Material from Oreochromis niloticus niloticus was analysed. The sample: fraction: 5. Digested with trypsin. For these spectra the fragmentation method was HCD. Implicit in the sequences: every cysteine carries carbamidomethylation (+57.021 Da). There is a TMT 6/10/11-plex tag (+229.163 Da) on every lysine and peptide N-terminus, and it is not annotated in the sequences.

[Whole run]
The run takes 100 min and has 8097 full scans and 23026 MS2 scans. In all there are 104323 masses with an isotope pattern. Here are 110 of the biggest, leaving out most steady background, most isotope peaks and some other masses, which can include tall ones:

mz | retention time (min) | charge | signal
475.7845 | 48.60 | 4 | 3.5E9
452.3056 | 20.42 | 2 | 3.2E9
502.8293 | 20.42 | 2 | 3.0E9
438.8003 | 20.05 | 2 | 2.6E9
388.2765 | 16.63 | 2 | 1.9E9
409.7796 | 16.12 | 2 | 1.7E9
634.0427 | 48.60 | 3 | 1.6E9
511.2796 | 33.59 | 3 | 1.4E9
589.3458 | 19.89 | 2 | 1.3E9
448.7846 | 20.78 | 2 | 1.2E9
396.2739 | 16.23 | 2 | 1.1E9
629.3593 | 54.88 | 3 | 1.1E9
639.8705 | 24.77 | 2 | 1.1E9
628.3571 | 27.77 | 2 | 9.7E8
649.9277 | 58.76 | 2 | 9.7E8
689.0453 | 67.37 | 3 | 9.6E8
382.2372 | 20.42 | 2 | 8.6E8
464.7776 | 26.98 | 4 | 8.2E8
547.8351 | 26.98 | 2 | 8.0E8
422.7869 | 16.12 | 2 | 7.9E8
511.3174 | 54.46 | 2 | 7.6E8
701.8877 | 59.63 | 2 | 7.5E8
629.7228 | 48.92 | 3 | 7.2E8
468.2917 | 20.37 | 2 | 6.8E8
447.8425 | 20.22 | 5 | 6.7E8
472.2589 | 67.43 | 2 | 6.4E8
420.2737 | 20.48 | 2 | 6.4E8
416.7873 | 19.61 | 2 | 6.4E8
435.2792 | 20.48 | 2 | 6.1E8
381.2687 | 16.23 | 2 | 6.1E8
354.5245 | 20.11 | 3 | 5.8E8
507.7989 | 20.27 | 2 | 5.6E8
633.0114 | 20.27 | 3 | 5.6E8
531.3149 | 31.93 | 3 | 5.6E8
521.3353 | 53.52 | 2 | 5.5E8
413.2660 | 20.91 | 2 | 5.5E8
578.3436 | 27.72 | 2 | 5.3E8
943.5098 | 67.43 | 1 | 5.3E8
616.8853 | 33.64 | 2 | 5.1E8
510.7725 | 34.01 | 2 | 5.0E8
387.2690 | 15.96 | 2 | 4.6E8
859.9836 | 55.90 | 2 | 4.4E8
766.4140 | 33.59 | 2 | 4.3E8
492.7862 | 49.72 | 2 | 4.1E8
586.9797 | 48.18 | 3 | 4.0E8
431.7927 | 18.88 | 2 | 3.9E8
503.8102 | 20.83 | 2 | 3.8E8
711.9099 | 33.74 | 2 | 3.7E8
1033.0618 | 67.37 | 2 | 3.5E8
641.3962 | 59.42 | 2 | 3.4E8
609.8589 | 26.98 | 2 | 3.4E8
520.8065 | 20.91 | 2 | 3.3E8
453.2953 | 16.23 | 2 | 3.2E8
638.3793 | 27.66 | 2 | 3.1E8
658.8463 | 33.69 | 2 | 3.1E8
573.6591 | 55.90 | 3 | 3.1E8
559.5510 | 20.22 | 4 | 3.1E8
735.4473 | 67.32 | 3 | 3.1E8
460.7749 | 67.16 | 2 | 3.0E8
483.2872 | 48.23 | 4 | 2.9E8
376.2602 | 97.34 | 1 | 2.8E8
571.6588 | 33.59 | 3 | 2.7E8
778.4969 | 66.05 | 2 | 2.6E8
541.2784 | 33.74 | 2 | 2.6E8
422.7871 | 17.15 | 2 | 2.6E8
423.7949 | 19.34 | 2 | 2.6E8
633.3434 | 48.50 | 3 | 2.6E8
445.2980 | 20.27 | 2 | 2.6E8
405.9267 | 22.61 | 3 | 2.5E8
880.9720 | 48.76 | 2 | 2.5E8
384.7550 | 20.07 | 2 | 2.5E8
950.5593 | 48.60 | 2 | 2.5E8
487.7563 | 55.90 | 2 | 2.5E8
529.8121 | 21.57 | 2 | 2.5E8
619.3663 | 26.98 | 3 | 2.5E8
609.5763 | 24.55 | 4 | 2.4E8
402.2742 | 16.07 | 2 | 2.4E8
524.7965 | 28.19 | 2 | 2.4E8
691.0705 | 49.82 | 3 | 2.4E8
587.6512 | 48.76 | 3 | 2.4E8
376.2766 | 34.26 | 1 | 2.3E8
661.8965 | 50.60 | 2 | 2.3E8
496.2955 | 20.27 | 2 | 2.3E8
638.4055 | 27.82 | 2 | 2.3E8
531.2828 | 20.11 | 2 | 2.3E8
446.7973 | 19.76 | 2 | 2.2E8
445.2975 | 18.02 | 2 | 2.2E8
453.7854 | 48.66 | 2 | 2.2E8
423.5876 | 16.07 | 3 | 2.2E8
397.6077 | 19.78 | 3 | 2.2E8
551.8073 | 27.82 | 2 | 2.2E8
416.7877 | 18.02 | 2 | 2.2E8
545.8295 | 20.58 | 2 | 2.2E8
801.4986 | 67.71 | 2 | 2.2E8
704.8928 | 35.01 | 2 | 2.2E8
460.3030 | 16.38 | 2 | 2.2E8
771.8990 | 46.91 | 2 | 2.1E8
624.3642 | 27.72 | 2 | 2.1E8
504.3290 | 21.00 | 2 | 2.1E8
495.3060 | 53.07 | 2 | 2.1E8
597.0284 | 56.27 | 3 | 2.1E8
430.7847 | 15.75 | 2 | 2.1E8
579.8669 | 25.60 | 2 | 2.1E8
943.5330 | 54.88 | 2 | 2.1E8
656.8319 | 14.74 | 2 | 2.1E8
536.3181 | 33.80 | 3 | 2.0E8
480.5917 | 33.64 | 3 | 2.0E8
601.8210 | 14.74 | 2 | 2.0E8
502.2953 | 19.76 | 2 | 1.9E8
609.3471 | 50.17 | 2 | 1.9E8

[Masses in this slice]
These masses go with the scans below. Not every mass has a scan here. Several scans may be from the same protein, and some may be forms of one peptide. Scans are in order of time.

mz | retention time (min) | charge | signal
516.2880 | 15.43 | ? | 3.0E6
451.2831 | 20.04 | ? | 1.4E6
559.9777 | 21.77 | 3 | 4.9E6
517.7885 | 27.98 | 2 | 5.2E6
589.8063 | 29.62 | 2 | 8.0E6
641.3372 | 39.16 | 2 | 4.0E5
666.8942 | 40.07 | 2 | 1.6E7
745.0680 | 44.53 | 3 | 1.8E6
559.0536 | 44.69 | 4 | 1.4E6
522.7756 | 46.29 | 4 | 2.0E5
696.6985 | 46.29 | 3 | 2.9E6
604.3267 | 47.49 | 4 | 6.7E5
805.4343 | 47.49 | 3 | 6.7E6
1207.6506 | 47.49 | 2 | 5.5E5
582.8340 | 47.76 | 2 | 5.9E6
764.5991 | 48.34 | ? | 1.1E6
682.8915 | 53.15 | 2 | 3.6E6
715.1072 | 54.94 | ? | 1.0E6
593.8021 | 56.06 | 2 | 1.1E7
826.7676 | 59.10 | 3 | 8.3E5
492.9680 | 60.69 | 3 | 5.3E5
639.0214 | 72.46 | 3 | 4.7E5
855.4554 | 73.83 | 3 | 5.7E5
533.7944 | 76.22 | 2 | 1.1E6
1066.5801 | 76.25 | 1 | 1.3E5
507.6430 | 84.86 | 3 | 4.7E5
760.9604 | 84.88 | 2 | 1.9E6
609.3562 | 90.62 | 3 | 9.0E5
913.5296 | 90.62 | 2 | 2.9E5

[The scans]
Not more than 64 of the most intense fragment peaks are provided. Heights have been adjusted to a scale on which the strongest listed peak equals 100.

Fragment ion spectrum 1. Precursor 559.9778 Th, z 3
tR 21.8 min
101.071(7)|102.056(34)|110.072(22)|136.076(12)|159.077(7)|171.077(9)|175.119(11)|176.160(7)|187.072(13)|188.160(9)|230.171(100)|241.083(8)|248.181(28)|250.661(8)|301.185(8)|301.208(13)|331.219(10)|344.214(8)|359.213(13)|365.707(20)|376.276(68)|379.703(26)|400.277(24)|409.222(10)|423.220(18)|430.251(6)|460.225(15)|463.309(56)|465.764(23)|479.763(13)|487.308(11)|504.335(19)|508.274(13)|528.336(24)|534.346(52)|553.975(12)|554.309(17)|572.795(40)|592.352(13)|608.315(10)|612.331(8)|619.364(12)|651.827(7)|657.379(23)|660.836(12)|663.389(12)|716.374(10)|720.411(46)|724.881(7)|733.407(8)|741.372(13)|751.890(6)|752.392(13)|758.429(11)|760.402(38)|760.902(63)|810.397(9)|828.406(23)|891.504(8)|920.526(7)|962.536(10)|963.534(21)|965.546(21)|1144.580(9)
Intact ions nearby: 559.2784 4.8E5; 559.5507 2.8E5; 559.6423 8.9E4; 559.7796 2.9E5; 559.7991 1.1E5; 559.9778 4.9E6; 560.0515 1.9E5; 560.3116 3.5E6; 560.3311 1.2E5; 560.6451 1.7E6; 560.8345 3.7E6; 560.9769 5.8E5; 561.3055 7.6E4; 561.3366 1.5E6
Assignments: y(1) +K = 376.276, y(2) +S = 463.309, y(3) +A = 534.346, y(4) +E = 663.389, y(5) +G = 720.411, y(7) +SL = 920.526, b(1) +N = 344.214, b(2)++ +R = 250.661, b(4)++ +EE = 379.703, b(5)++ +S = 423.220, b(6)++ +L = 479.763, b(7)++ +G = 508.274, b(8) +E = 1144.580, b(8)++ = 572.795, b(9)++ +A = 608.315, b(10)++ +S = 651.827, b(3)-NH3 = 612.331, b(4)-NH3 = 741.372, b(5)-NH3 = 828.406, precursor-H2O+++ = 553.975, precursor-NH3+++ = 554.309, immonium E = 102.056, tag ion = 230.171
Peptide matches:
- NREESLGEASK | 0.99

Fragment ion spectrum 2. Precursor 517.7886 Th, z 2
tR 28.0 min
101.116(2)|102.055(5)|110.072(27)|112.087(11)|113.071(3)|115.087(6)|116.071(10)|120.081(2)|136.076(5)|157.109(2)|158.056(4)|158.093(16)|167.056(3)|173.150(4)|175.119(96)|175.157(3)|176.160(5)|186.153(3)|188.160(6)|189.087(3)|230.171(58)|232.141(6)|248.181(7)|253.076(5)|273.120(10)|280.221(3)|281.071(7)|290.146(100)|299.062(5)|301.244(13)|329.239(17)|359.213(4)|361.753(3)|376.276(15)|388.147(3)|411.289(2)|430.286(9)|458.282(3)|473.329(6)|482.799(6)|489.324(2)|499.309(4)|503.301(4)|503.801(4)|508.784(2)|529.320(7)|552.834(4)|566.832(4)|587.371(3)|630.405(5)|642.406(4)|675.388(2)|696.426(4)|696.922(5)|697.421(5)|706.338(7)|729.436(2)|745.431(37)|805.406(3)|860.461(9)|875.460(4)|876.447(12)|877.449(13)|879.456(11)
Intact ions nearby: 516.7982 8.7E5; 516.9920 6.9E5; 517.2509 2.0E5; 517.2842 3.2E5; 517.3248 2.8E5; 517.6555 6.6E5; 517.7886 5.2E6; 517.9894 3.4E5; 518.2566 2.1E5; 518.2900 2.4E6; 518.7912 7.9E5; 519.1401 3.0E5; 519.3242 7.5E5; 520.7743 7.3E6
Assignments: y(1) +R = 175.119, y(2) +D = 290.146, y(6) = 706.338, b(1) +V = 329.239, b(2) +T = 430.286, b(4) +SI = 630.405, b(5) +D = 745.431, b(6) +D = 860.461, y(1)-H2O = 157.109, y(1)-NH3 = 158.093, y(2)-NH3 = 273.120, y(3)-NH3 = 388.147, b(3)-H2O = 499.309, a(1) = 301.244, a(3) = 489.324, precursor-H2O++ = 508.784, internal TS = 189.087, immonium R-NH3 = 112.087, tag ion = 230.171
Peptide matches:
- VTSIDDR | 0.55

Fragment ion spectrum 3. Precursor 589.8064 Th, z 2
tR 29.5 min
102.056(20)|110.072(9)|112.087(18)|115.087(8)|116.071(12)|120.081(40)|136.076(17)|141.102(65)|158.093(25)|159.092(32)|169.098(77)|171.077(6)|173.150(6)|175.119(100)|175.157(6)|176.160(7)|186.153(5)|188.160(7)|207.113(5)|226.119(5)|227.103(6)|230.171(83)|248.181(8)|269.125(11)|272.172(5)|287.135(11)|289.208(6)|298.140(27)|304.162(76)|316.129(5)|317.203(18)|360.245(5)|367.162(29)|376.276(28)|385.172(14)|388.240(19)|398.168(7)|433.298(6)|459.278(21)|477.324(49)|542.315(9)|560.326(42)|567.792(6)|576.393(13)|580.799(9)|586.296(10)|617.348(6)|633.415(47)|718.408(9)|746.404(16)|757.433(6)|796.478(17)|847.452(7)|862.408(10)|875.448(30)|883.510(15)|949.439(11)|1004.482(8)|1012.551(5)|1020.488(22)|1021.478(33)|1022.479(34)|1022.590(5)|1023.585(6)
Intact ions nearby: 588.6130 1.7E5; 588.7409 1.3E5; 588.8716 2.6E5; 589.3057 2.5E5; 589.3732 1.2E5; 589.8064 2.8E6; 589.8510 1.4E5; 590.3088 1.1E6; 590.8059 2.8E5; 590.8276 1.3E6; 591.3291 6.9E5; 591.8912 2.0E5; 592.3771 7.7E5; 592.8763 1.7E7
Assignments: y(1) +R = 175.119, y(2) +E = 304.162, y(7) = 862.408, b(1) +S = 317.203, b(2) +A = 388.240, b(3) +A = 459.278, b(4) +T = 560.326, b(5) +W = 746.404, b(6) +E = 875.448, b(7) +E = 1004.482, y(1)-NH3 = 158.093, y(2)-NH3 = 287.135, b(4)-H2O = 542.315, a(1) = 289.208, a(2) = 360.245, a(5) = 718.408, a(6) = 847.452, precursor-H2O++ = 580.799, immonium E = 102.056, immonium R-NH3 = 112.087, immonium W = 159.092, tag ion = 230.171
Peptide matches:
- SAATWEER | 0.99

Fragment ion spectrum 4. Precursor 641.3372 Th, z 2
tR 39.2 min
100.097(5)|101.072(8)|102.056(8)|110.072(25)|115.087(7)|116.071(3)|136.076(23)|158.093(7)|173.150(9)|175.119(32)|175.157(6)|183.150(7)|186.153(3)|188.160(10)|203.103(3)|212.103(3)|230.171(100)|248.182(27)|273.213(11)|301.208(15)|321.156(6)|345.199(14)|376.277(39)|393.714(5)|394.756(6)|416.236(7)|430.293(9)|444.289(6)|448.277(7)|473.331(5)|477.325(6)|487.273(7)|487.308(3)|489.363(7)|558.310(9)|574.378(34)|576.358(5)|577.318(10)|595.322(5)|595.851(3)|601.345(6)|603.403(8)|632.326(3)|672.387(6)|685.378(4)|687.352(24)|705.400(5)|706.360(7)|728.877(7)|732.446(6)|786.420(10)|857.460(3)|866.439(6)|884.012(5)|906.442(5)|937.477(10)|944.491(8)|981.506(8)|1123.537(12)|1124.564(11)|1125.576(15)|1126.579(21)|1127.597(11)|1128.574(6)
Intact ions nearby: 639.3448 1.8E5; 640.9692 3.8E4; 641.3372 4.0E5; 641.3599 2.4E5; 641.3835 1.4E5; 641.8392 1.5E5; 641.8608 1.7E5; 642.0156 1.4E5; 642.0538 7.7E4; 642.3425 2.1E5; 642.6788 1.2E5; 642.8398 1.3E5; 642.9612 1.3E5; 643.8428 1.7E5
Assignments: y(1) +R = 175.119, y(5) = 595.322, y(8) +AAE = 866.439, y(9) +A = 937.477, b(1) +D = 345.199, b(2) +A = 416.236, b(3) +A = 487.273, b(4) +A = 558.310, b(5) +E = 687.352, b(6) +V = 786.420, b(7) +A = 857.460, b(8) +S = 944.491, y(1)-NH3 = 158.093, y(2)-NH3 = 321.156, y(6)-H2O = 706.360, precursor-H2O++ = 632.326, immonium E = 102.056, immonium Y = 136.076, tag ion = 230.171
Peptide matches:
- DAAAEVASYR | 0.99

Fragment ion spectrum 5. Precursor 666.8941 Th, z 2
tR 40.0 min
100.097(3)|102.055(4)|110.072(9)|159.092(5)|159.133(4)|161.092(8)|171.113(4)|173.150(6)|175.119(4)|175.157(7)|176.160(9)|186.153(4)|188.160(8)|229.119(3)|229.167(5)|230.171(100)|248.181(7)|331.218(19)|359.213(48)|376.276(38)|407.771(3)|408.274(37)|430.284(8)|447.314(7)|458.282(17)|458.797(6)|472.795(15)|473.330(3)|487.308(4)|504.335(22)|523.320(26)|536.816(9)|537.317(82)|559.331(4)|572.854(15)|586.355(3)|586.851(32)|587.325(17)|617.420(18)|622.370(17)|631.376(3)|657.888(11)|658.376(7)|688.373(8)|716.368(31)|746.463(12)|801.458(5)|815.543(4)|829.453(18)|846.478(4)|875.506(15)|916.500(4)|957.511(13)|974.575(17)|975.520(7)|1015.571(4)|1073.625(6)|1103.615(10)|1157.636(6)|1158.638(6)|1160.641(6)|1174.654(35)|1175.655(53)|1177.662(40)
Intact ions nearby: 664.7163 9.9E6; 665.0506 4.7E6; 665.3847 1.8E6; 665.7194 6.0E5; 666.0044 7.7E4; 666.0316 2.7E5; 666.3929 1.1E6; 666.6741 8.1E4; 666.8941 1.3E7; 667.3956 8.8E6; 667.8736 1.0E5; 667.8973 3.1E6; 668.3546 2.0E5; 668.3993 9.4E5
Assignments: y(1) +K = 376.276, y(2) +Q = 504.335, y(3) +L = 617.420, y(4) +E = 746.463, y(5) +E = 875.506, y(6) +V = 974.575, b(1) +E = 359.213, b(2) +V = 458.282, b(3) +E = 587.325, b(4) +E = 716.368, b(5) +L = 829.453, b(6) +Q = 957.511, y(2)-NH3 = 487.308, a(1) = 331.218, a(2) = 430.284, a(3) = 559.331, a(4) = 688.373, a(5) = 801.458, precursor-H2O++ = 657.888, precursor-NH3++ = 658.376, immonium E = 102.055, tag ion = 230.171
Peptide matches:
- EVEELQK | 0.99

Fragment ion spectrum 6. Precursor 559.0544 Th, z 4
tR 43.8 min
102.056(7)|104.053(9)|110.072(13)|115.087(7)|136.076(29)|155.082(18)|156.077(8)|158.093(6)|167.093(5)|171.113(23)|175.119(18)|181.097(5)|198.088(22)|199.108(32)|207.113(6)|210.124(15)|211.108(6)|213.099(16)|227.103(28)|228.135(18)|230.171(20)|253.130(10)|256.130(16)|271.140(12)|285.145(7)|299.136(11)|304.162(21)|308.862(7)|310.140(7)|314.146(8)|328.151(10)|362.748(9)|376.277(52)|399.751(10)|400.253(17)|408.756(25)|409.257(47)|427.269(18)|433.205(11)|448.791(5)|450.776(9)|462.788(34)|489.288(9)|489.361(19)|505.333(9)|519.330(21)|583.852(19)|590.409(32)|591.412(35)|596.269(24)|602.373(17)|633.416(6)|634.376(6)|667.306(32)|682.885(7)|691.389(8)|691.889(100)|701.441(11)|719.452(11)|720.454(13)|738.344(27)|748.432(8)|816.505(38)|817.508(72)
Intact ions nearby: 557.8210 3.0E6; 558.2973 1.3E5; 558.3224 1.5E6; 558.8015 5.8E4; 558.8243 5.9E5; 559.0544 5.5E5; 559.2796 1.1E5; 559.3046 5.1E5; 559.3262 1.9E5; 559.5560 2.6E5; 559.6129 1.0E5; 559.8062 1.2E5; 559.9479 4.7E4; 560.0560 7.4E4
Assignments: y(1) +R = 175.119, y(2) +E = 304.162, y(3) +E = 433.205, y(4) +Y = 596.269, y(5) +A = 667.306, y(6) +A = 738.344, b(2)++ +KH = 362.748, b(3)++ +E = 427.269, b(4)++ +A = 462.788, b(4)+++ = 308.862, b(5)++ +I = 519.330, b(6)++ +E = 583.852, b(7)++ +T = 634.376, b(8)++ +D = 691.889, b(9)++ +I = 748.432, y(1)-NH3 = 158.093, b(8)-H2O++ = 682.885, immonium E = 102.056, immonium H = 110.072, immonium Y = 136.076, tag ion = 230.171
Peptide matches:
- KHEAIETDIAAYEER | 0.99

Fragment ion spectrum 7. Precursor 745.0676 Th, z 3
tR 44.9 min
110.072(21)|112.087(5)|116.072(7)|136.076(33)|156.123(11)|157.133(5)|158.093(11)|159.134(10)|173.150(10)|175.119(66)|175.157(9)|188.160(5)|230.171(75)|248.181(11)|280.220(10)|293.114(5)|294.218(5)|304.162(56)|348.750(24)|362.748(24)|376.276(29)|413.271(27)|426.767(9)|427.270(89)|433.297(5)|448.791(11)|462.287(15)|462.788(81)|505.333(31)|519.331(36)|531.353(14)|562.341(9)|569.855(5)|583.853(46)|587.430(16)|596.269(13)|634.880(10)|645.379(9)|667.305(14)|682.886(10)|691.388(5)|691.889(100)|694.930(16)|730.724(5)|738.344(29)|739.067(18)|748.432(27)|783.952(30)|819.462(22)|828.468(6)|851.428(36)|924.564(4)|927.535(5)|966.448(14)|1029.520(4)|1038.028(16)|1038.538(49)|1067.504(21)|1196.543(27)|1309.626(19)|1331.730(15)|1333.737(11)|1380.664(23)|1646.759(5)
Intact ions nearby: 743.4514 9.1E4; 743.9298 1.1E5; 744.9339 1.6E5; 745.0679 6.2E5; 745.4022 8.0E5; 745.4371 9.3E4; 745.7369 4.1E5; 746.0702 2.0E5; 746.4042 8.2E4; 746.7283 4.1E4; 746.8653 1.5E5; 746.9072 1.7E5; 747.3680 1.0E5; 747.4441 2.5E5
The same neutral mass as scan 6, at another charge. The peaks in common include that scan's b(6)++, b(8)++, b(9)++, y(1), y(2), y(4), y(5) and y(6).
Assignments: y(1) +R = 175.119, y(2) +E = 304.162, y(4) +YE = 596.269, y(5) +A = 667.305, y(6) +A = 738.344, y(7) +I = 851.428, y(8) +D = 966.448, y(9) +T = 1067.504, y(10) +E = 1196.543, y(11) +I = 1309.626, y(12) +A = 1380.664, y(14) +HE = 1646.759, b(1) +K = 587.430, b(1)++ = 294.218, b(2)++ +H = 362.748, b(3)++ +E = 427.270, b(4) +A = 924.564, b(4)++ = 462.788, b(5)++ +I = 519.331, b(6)++ +E = 583.853, b(8)++ +TD = 691.889, b(9)++ +I = 748.432, b(10)++ +A = 783.952, b(11)++ +A = 819.462, y(1)-NH3 = 158.093, b(8)-H2O++ = 682.886, precursor-H2O+++ = 739.067, internal YE = 293.114, immonium H = 110.072, immonium R-NH3 = 112.087, immonium Y = 136.076, tag ion = 230.171
Peptide matches:
- KHEAIETDIAAYEER | 0.99

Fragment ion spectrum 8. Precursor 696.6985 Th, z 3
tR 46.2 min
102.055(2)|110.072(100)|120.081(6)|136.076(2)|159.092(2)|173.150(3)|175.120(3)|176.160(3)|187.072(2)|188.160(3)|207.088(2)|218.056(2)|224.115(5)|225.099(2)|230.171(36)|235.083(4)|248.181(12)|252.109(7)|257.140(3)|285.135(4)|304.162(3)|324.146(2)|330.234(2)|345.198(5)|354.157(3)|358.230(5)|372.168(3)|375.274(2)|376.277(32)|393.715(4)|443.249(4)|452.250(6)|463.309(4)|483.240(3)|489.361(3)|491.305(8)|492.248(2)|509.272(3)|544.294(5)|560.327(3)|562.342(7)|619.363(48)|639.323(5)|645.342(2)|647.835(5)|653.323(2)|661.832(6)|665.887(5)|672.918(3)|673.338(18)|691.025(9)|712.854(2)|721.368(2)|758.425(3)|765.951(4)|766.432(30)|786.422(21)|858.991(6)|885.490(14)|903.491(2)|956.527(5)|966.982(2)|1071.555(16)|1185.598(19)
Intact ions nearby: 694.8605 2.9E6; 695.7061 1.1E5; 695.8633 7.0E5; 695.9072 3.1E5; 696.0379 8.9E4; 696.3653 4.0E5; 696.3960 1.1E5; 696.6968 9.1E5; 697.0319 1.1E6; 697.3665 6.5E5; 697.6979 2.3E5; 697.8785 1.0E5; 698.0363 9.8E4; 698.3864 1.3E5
Assignments: y(1) +K = 376.277, y(2) +D = 491.305, y(3) +A = 562.342, y(4) +G = 619.363, y(5) +F = 766.432, y(6) +H = 903.491, y(6)++ = 452.250, y(7)++ +N = 509.272, b(1) +Q = 358.230, b(3) +GE = 544.294, b(4) +E = 673.338, b(5) +L = 786.422, b(6) +V = 885.490, b(7) +A = 956.527, b(8) +D = 1071.555, b(9) +N = 1185.598, b(10)++ +H = 661.832, y(6)-H2O++ = 443.249, b(10)-NH3++ = 653.323, a(1) = 330.234, a(4) = 645.342, a(5) = 758.425, precursor-NH3+++ = 691.025, internal GE = 187.072, internal NH-CO = 224.115, internal NH = 252.109, internal HF-CO = 257.140, internal HF = 285.135, immonium E = 102.055, immonium H = 110.072, immonium F = 120.081, tag ion = 230.171
Peptide matches:
- QGEELVADNHFGADK | 0.99

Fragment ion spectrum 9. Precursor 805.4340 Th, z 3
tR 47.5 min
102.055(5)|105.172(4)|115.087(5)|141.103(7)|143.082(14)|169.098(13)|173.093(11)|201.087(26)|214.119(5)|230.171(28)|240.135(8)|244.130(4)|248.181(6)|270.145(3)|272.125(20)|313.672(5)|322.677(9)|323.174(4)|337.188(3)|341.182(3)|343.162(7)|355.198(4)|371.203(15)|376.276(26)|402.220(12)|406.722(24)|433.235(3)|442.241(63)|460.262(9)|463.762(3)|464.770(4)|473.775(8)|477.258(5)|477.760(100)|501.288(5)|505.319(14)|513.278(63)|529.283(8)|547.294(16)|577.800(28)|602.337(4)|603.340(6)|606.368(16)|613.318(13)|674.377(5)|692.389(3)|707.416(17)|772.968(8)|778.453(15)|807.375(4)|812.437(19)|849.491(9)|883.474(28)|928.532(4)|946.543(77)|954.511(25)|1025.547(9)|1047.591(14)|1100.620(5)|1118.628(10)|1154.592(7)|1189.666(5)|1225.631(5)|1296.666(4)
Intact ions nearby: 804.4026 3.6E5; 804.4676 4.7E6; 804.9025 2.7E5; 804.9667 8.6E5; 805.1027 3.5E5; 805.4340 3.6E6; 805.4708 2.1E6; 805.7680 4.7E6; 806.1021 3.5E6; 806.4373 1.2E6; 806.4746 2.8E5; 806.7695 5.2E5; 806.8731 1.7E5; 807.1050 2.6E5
Assignments: y(1) +K = 376.276, y(2) +E = 505.319, y(3) +T = 606.368, y(4) +T = 707.416, y(5) +A = 778.453, y(6) +A = 849.491, y(7) +P = 946.543, y(7)++ = 473.775, y(8) +T = 1047.591, y(9) +A = 1118.628, y(10) +A = 1189.666, b(2) +TE = 460.262, b(3) +S = 547.294, b(6) +PPA = 812.437, b(7) +A = 883.474, b(8) +A = 954.511, b(9) +A = 1025.547, b(10) +E = 1154.592, b(11) +A = 1225.631, b(12) +A = 1296.666, y(7)-H2O = 928.532, y(7)-H2O++ = 464.770, y(9)-H2O = 1100.620, b(3)-H2O = 529.283, internal AAA = 214.119, internal PAA = 240.135, internal AAT = 244.130, internal ATP = 270.145, internal AAE = 272.125, internal PPAA = 337.188, internal AATP = 341.182, internal AAAE = 343.162, immonium E = 102.055, tag ion = 230.171
Peptide matches:
- TESPPAAAAEAAATPAATTEK | 0.99

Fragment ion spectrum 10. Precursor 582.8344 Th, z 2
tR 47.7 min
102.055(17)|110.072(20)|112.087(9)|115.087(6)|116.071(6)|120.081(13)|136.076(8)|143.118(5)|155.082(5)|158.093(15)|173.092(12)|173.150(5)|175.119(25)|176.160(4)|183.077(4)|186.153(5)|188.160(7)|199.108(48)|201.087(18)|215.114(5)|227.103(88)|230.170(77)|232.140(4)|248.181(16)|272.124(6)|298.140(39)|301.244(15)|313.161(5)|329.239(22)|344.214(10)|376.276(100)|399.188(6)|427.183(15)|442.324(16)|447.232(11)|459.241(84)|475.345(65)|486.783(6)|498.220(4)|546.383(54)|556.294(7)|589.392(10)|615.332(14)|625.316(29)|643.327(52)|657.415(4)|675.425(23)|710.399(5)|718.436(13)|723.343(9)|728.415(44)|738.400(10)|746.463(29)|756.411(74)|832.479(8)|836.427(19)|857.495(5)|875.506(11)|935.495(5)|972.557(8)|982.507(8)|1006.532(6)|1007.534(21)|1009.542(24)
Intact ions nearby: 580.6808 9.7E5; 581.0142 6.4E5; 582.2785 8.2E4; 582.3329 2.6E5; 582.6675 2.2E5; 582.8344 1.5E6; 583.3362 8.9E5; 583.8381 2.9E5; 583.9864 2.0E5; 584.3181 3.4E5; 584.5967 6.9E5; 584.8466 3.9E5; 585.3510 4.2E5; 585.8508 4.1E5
Assignments: y(1) +R = 175.119, y(2) +G = 232.140, y(4) +NT = 447.232, y(6) +FE = 723.343, y(7) +L = 836.427, b(1) +V = 329.239, b(2) +L = 442.324, b(3) +F = 589.392, b(4) +E = 718.436, b(5) +N = 832.479, y(1)-NH3 = 158.093, y(2)-NH3 = 215.114, a(1) = 301.244, immonium E = 102.055, immonium R-NH3 = 112.087, immonium F = 120.081, tag ion = 230.170
Peptide matches:
- VLFENTGR | 0.90

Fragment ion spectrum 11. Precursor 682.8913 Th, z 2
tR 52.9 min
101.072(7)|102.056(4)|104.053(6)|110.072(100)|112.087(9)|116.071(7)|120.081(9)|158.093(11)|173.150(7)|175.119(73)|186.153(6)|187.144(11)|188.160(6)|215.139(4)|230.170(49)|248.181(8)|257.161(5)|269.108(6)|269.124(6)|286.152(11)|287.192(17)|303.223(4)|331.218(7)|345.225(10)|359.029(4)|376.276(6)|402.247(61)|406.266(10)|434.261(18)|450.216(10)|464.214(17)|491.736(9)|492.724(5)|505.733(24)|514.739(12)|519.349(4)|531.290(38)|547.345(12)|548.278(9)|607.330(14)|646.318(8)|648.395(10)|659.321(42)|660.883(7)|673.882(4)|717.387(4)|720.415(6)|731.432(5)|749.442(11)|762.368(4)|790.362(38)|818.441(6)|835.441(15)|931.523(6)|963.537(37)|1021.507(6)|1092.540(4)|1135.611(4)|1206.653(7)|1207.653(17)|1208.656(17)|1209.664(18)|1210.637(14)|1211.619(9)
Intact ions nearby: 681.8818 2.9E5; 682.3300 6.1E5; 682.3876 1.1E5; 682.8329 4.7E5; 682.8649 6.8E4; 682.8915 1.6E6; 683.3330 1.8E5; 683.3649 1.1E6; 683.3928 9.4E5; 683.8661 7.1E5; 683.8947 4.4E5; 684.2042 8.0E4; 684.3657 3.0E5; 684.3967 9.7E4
Assignments: y(1) +R = 175.119, y(3) +VQ = 402.247, y(6) +TVD = 717.387, y(7) +T = 818.441, y(8) +I = 931.523, b(1) +G = 287.192, b(2) +F = 434.261, b(3) +I = 547.345, b(4) +T = 648.395, b(5) +T = 749.442, b(7) +VD = 963.537, y(1)-NH3 = 158.093, y(2)-NH3 = 286.152, y(9)-NH3++ = 531.290, b(5)-H2O = 731.432, a(2) = 406.266, a(3) = 519.349, precursor-H2O++ = 673.882, immonium Q = 101.072, immonium R-NH3 = 112.087, immonium F = 120.081, tag ion = 230.170
Peptide matches:
- GFITTVDVQR | 0.99

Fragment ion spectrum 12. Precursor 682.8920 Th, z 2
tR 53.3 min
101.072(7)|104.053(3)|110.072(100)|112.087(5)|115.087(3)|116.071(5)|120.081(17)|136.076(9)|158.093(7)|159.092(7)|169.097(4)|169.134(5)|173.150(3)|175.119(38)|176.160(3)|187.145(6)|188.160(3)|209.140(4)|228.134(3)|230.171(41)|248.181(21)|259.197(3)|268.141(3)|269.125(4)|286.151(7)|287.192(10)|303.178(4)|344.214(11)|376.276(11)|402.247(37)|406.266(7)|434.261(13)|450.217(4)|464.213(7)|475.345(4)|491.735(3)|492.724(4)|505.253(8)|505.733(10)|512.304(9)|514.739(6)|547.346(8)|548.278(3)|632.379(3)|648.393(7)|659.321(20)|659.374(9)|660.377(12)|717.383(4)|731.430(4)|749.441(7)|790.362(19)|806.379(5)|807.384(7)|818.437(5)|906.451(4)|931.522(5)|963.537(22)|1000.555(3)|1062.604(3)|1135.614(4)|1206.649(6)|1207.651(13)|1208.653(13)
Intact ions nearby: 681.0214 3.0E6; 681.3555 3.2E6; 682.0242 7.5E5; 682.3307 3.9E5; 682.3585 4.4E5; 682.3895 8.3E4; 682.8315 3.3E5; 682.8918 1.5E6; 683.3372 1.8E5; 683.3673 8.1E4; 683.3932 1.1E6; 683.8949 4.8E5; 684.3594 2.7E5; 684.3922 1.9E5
The same precursor as scan 11 and at about the same time. Shared peaks include scan 11's b(4), b(5), b(7), y(1), y(3), y(6), y(7) and y(8).
Assignments: y(1) +R = 175.119, y(2) +Q = 303.178, y(3) +V = 402.247, y(6) +TVD = 717.383, y(7) +T = 818.437, y(8) +I = 931.522, b(1) +G = 287.192, b(2) +F = 434.261, b(3) +I = 547.346, b(4) +T = 648.393, b(5) +T = 749.441, b(7) +VD = 963.537, b(8) +V = 1062.604, y(1)-NH3 = 158.093, y(2)-NH3 = 286.151, b(5)-H2O = 731.430, a(1) = 259.197, a(2) = 406.266, immonium Q = 101.072, immonium R-NH3 = 112.087, immonium F = 120.081, tag ion = 230.171
Peptide matches:
- GFITTVDVQR | 0.99

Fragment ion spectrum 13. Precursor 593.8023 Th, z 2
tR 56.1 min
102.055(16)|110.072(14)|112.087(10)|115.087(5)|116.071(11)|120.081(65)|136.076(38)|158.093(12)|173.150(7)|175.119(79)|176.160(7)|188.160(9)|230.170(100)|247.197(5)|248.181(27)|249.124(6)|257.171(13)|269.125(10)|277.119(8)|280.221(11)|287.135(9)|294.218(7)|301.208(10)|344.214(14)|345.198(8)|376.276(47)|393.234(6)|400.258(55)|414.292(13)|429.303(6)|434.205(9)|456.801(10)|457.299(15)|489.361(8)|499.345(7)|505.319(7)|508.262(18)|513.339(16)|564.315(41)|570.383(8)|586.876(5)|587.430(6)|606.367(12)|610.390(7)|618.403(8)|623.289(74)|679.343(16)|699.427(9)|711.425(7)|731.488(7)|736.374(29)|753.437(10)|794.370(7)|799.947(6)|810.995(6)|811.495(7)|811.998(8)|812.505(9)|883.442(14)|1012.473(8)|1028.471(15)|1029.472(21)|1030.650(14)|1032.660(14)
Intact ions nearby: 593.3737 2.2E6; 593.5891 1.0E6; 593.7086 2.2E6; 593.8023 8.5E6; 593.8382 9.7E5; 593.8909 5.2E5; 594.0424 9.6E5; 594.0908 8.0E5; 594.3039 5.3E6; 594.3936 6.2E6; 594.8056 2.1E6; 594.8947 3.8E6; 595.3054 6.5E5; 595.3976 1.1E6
Assignments: y(1) +R = 175.119, y(4) +IFE = 564.315, y(5) +D = 679.343, y(6) +D = 794.370, b(1) +Y = 393.234, b(2) +D = 508.262, b(3) +D = 623.289, b(4) +I = 736.374, b(5) +F = 883.442, y(1)-NH3 = 158.093, y(2)-NH3 = 287.135, y(3)-NH3 = 434.205, immonium E = 102.055, immonium R-NH3 = 112.087, immonium F = 120.081, immonium Y = 136.076, tag ion = 230.170
Peptide matches:
- YDDIFER | 0.99

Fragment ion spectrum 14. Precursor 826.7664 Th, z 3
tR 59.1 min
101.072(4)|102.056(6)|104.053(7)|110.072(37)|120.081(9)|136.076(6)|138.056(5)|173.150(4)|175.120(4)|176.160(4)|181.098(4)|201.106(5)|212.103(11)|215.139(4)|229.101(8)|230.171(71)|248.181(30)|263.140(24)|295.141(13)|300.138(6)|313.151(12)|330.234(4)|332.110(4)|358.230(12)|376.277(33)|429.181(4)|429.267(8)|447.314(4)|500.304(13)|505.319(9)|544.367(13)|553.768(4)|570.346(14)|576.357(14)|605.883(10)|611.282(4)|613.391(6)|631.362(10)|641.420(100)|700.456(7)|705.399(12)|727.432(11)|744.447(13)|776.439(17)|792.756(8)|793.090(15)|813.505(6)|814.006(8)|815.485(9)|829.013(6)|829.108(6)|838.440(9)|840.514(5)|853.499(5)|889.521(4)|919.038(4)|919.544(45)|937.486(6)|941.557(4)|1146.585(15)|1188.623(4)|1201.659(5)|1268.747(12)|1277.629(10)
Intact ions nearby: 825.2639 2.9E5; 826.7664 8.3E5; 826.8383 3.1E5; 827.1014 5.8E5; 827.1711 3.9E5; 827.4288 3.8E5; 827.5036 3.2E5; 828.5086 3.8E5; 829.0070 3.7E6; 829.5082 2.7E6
Assignments: y(1) +K = 376.277, y(2) +E = 505.319, y(3) +A = 576.357, y(4) +E = 705.399, y(5) +A = 776.439, y(6) +L = 889.521, y(9) +PNT = 1201.659, b(4) = 631.362, b(5) +I = 744.447, b(6) +A = 815.485, b(9) +SED = 1146.585, b(10) +M = 1277.629, internal PNT-H2O = 295.141, internal PNT = 313.151, internal SED = 332.110, immonium Q = 101.072, immonium E = 102.056, immonium M = 104.053, tag ion = 230.171
Peptide matches:
- TQTAIASEDMPNTLAEAEK | 0.99

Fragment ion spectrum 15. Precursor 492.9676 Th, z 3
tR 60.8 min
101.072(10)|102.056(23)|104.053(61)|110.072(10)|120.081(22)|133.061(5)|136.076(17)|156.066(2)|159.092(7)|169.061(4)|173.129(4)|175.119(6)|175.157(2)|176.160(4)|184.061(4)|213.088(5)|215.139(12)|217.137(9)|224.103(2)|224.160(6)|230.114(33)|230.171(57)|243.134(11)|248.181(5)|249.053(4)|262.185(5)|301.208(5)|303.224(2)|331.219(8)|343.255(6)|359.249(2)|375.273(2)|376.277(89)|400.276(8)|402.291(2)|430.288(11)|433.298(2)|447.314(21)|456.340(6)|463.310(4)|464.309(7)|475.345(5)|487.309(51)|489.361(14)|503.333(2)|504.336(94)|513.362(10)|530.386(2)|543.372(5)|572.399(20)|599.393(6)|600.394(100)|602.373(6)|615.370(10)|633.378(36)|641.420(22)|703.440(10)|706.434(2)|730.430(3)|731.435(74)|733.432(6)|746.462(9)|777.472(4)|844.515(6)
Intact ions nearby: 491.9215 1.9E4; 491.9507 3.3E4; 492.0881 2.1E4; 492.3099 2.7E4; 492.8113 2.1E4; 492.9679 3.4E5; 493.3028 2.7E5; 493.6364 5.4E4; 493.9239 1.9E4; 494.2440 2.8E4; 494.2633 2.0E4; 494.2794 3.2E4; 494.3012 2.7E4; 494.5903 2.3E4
Assignments: y(1) +K = 376.277, y(2) +A = 447.314, y(2)++ = 224.160, y(3) +G = 504.336, y(4) +E = 633.378, y(5) +L = 746.462, b(1) +T = 331.219, b(2) +V = 430.288, b(3) +G = 487.309, b(4) +L = 600.394, b(5) +M = 731.435, b(6) +L = 844.515, y(1)-NH3 = 359.249, y(4)-H2O = 615.370, a(1) = 303.224, a(2) = 402.291, a(4) = 572.399, a(5) = 703.440, internal LE-CO = 215.139, internal LE = 243.134, immonium E = 102.056, immonium M = 104.053, tag ion = 230.171
Peptide matches:
- TVGLMLEGAK | 0.99

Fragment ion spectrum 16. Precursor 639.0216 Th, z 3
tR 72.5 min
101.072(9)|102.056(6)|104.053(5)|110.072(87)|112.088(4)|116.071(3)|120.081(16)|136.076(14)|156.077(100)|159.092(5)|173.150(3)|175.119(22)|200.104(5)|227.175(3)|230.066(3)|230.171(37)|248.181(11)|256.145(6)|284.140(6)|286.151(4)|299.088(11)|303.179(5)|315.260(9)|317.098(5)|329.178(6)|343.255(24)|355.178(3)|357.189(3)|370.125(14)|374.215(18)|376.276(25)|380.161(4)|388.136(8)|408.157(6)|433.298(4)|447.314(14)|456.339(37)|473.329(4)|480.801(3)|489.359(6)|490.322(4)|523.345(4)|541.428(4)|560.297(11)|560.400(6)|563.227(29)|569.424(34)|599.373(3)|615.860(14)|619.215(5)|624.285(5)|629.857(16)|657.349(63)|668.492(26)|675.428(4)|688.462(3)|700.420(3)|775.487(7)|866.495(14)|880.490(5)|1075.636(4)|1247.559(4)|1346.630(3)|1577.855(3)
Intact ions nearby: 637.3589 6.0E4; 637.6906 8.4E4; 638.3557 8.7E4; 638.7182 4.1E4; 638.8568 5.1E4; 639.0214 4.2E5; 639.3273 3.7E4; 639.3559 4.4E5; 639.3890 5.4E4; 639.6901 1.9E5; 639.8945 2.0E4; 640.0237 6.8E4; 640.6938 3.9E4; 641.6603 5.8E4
Assignments: no assignments
Peptide matches: not identified

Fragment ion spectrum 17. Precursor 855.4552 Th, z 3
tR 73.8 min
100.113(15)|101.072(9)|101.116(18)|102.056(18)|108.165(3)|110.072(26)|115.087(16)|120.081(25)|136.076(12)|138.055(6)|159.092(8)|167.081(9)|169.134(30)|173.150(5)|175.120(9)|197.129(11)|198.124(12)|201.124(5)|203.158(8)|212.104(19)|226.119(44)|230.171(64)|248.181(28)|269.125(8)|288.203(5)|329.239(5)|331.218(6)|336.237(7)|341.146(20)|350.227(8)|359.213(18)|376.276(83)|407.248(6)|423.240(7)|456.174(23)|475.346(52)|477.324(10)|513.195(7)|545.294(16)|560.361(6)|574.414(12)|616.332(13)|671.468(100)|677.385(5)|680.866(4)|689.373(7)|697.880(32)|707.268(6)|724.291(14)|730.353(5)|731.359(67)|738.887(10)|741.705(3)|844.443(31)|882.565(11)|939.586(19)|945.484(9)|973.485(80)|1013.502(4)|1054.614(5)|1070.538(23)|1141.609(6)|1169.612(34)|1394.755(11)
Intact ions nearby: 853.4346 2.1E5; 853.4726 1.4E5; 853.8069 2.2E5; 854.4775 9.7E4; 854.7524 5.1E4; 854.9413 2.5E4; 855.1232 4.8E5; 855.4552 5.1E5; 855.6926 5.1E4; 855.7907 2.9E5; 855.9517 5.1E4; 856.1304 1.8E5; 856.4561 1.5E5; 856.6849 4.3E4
Assignments: y(1) +K = 376.276, y(2) +V = 475.346, y(3) +V = 574.414, y(4) +P = 671.468, y(4)++ = 336.237, y(6) +PN = 882.565, y(7) +G = 939.586, y(8) +D = 1054.614, y(11) +PQD = 1394.755, y(11)++ = 697.880, b(1) +E = 359.213, b(2) +W = 545.294, b(3) +A = 616.332, b(4) +D = 731.359, b(5) +L = 844.443, b(6) +E = 973.485, b(7) +P = 1070.538, b(8) +V = 1169.612, y(11)-NH3++ = 689.373, a(1) = 331.218, a(8) = 1141.609, internal PV-CO = 169.134, internal PV = 197.129, internal PQ-CO = 198.124, internal PN = 212.104, internal PQ = 226.119, internal GPN = 269.125, internal PQD = 341.146, internal PQDD = 456.174, internal PQDDG = 513.195, immonium Q = 101.072, immonium E = 102.056, immonium W = 159.092, tag ion = 230.171
Peptide matches:
- EWADLEPVPQDDGPNPVVK at M+1 | 0.99

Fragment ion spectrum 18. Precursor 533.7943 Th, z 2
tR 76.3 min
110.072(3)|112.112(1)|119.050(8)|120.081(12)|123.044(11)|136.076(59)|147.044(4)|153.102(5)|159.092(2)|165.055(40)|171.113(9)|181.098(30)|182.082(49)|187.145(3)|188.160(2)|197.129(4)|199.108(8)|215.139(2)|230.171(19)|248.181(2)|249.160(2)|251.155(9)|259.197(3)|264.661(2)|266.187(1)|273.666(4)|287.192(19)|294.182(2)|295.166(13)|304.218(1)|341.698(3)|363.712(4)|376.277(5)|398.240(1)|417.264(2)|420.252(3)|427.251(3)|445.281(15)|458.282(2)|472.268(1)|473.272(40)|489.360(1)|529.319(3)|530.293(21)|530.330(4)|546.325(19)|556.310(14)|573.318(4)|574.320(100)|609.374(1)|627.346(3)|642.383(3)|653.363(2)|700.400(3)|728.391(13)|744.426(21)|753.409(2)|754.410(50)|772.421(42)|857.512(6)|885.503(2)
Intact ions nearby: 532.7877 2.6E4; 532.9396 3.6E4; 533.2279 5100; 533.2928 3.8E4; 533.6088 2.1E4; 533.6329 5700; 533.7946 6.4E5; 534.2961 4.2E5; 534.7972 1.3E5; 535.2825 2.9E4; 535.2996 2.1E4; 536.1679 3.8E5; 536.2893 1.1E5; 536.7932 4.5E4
Assignments: y(1) +Y = 182.082, y(2) +L = 295.166, b(1) +G = 287.192, b(2) +W = 473.272, b(3) +T = 574.320, b(5) +PT = 772.421, b(6) +L = 885.503, b(3)-H2O = 556.310, b(4)-H2O = 653.363, b(5)-H2O = 754.410, a(1) = 259.197, a(2) = 445.281, a(3) = 546.325, a(5) = 744.426, a(6) = 857.512, internal TP-CO = 171.113, internal TP-H2O = 181.098, internal TL-CO = 187.145, internal TL-H2O = 197.129, internal TP = 199.108, internal TL = 215.139, immonium Y = 136.076, immonium W = 159.092, tag ion = 230.171
Peptide matches:
- GWTPTLY | 0.95

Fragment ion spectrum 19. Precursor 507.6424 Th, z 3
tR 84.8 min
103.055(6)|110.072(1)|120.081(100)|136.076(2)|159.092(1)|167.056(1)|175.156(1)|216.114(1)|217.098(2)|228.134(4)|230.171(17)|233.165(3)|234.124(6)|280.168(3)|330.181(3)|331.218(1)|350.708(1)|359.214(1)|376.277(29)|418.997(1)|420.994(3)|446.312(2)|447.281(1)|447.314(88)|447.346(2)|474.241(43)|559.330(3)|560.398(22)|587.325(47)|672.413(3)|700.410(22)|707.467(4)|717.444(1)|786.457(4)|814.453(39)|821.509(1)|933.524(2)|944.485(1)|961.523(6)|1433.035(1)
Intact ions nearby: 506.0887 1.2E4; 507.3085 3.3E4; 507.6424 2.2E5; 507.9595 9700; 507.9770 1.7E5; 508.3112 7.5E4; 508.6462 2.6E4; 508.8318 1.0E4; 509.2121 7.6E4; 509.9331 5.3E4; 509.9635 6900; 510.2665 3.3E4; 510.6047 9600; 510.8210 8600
Assignments: y(1) +K = 376.277, y(2) +A = 447.314, y(3) +L = 560.398, y(4) +F = 707.467, y(5) +N = 821.509, b(1) +E = 359.214, b(2) +D = 474.241, b(3) +I = 587.325, b(4) +L = 700.410, b(5) +N = 814.453, b(6) +F = 961.523, a(1) = 331.218, a(3) = 559.330, a(4) = 672.413, a(5) = 786.457, a(6) = 933.524, internal LN = 228.134, immonium F = 120.081, tag ion = 230.171
Peptide matches:
- EDILNFLAK | 0.99

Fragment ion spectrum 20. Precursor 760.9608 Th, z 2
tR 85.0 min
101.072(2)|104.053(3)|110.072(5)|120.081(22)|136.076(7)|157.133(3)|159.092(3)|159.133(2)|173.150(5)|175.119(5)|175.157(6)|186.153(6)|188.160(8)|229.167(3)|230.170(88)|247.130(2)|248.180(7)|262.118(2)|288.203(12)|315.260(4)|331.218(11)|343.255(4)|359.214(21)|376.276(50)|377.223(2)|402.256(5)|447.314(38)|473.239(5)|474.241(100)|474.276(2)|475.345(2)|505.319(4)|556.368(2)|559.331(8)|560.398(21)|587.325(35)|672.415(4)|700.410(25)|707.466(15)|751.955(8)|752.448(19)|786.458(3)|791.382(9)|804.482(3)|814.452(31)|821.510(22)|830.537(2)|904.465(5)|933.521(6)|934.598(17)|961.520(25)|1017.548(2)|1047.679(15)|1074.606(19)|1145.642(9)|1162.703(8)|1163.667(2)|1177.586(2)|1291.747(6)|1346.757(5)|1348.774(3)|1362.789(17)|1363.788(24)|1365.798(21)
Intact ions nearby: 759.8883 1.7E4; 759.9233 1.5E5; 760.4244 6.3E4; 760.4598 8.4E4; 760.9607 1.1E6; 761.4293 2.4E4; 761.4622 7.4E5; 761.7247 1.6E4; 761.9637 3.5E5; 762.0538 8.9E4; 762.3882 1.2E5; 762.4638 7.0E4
The same neutral mass as scan 19, in a different charge state and at about the same time. Recurring here: that scan's b(4), b(5), b(6), y(1), y(2), y(3), y(4) and y(5).
Assignments: y(1) +K = 376.276, y(2) +A = 447.314, y(3) +L = 560.398, y(4) +F = 707.466, y(5) +N = 821.510, y(6) +L = 934.598, y(7) +I = 1047.679, y(8) +D = 1162.703, b(1) +E = 359.214, b(2) +D = 474.241, b(3) +I = 587.325, b(4) +L = 700.410, b(5) +N = 814.452, b(6) +F = 961.520, b(7) +L = 1074.606, b(8) +A = 1145.642, y(5)-NH3 = 804.482, a(1) = 331.218, a(3) = 559.331, a(4) = 672.415, a(5) = 786.458, a(6) = 933.521, precursor-H2O++ = 751.955, precursor-NH3++ = 752.448, internal NF = 262.118, immonium F = 120.081, tag ion = 230.170
Peptide matches:
- EDILNFLAK | 0.99

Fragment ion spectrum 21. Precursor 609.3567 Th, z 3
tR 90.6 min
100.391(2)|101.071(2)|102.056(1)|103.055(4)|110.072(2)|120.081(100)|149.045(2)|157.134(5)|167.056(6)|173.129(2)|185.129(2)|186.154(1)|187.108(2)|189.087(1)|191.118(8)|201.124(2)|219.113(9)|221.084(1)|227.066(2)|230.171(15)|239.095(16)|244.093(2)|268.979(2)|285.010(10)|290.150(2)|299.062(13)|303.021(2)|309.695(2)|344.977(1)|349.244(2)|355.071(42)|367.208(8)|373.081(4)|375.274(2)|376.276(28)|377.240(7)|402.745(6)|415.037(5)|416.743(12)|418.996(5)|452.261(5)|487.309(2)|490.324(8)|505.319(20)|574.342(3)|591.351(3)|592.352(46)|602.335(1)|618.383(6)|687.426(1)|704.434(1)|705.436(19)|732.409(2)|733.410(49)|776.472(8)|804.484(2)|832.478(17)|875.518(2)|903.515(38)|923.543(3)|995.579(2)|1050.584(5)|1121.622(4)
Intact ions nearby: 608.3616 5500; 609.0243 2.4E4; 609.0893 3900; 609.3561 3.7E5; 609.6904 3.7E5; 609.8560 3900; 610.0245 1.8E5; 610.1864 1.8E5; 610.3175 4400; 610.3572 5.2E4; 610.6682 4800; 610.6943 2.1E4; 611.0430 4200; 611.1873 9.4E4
Assignments: y(1) +K = 376.276, y(2) +E = 505.319, y(3) +S = 592.352, y(4) +L = 705.436, y(5) +A = 776.472, y(6) +F = 923.543, b(1) +F = 377.240, b(2) +L = 490.324, b(3) +Q = 618.383, b(4) +N(deam) = 733.410, b(5) +V = 832.478, b(6) +A = 903.515, b(7) +F = 1050.584, b(8) +A = 1121.622, y(2)-H2O = 487.309, y(3)-H2O = 574.342, y(4)-H2O = 687.426, a(1) = 349.244, a(5) = 804.484, a(6) = 875.518, internal AL-CO = 157.134, internal LS-CO = 173.129, internal AL = 185.129, internal AF-CO = 191.118, internal LS = 201.124, internal AF = 219.113, internal QN(deam) = 244.093, internal AFA = 290.150, immonium Q = 101.071, immonium E = 102.056, immonium F = 120.081, tag ion = 230.171
Peptide matches:
- FLQN(deam)VAFALSEK | 0.99

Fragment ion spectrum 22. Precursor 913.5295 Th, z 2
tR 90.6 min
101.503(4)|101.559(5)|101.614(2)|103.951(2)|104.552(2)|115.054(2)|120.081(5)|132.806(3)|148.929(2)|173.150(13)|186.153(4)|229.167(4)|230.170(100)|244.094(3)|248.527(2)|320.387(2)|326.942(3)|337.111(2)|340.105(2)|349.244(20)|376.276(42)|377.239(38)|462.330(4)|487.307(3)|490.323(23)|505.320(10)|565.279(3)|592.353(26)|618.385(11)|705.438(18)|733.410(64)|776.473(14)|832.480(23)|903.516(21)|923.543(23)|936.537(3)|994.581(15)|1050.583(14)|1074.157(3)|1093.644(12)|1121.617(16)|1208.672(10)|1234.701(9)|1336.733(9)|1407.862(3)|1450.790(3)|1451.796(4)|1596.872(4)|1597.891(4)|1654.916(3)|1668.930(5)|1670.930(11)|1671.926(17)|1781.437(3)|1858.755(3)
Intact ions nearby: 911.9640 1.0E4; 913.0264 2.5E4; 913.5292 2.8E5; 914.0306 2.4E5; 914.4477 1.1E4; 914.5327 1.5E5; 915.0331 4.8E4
The same neutral mass as scan 21, at another charge and at about the same time. Recurring here: that scan's b(7), b(8), y(1), y(2), y(3), y(4), y(5) and y(6).
Assignments: y(1) +K = 376.276, y(2) +E = 505.320, y(3) +S = 592.353, y(4) +L = 705.438, y(5) +A = 776.473, y(6) +F = 923.543, y(7) +A = 994.581, y(8) +V = 1093.644, y(9) +N(deam) = 1208.672, y(10) +Q = 1336.733, b(1) +F = 377.239, b(2) +L = 490.323, b(3) +Q = 618.385, b(4) +N(deam) = 733.410, b(5) +V = 832.480, b(6) +A = 903.516, b(7) +F = 1050.583, b(8) +A = 1121.617, b(9) +L = 1234.701, b(11) +SE = 1450.790, y(2)-H2O = 487.307, a(1) = 349.244, a(2) = 462.330, internal QN(deam) = 244.094, immonium F = 120.081, tag ion = 230.170, b(11) isotope = 1451.796
Peptide matches:
- FLQN(deam)VAFALSEK | 0.99

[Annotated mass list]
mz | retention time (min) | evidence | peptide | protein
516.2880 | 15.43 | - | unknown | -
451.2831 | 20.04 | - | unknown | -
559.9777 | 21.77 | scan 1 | NREESLGEASK | SPTBN1
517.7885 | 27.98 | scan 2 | VTSIDDR (uncertain) | a variant or close relative of SPTBN1, if the peptide is right
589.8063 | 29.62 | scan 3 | SAATWEER | SPTBN1
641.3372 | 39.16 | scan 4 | DAAAEVASYR | a variant or close relative of SPTBN1
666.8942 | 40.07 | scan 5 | EVEELQK | SPTBN1
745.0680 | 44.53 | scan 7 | KHEAIETDIAAYEER | SPTBN1
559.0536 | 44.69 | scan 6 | KHEAIETDIAAYEER | SPTBN1
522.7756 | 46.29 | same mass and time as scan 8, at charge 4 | QGEELVADNHFGADK | SPTBN1
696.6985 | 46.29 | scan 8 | QGEELVADNHFGADK | SPTBN1
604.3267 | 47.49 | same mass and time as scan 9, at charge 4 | TESPPAAAAEAAATPAATTEK | VAT1
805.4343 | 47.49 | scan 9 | TESPPAAAAEAAATPAATTEK | VAT1
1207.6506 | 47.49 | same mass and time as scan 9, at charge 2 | TESPPAAAAEAAATPAATTEK | VAT1
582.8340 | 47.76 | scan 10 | VLFENTGR | AP1M1
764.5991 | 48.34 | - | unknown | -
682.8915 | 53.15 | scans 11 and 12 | GFITTVDVQR | GPD2
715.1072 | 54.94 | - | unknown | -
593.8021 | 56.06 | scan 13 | YDDIFER | SPTBN1
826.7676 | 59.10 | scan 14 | TQTAIASEDMPNTLAEAEK | a variant or close relative of SPTBN1
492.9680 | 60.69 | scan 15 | TVGLMLEGAK | GPD2
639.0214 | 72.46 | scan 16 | unknown | -
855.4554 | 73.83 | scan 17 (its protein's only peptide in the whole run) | EWADLEPVPQDDGPNPVVK at M+1 | FNTA (rests on one peptide)
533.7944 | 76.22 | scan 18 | GWTPTLY | GPD2
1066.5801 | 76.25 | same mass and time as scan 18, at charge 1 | GWTPTLY | GPD2
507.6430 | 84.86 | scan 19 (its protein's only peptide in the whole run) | EDILNFLAK | DBT (rests on one peptide)
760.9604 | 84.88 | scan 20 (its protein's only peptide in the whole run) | EDILNFLAK | DBT (rests on one peptide)
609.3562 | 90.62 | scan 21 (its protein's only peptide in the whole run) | FLQN(deam)VAFALSEK | Hemoglobin subunit alpha-B (A0A669EA63) (or a close relative) (rests on one peptide)
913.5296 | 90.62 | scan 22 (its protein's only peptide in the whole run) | FLQN(deam)VAFALSEK | Hemoglobin subunit alpha-B (A0A669EA63) (or a close relative) (rests on one peptide)

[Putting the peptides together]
- Scans 1, 3, 4, 5, 6, 7, 8, 13 and 14: 8 peptides of Spectrin beta chain (SPTBN1, I3KE46) or of its close relatives. Scan 2 may belong here too.
- Scans 11, 12, 15 and 18: 3 peptides of Glycerol-3-phosphate dehydrogenase, mitochondrial (GPD2, A0A669DHF4). These scans cover residues 464-480 and 643-652 of its 729 residues.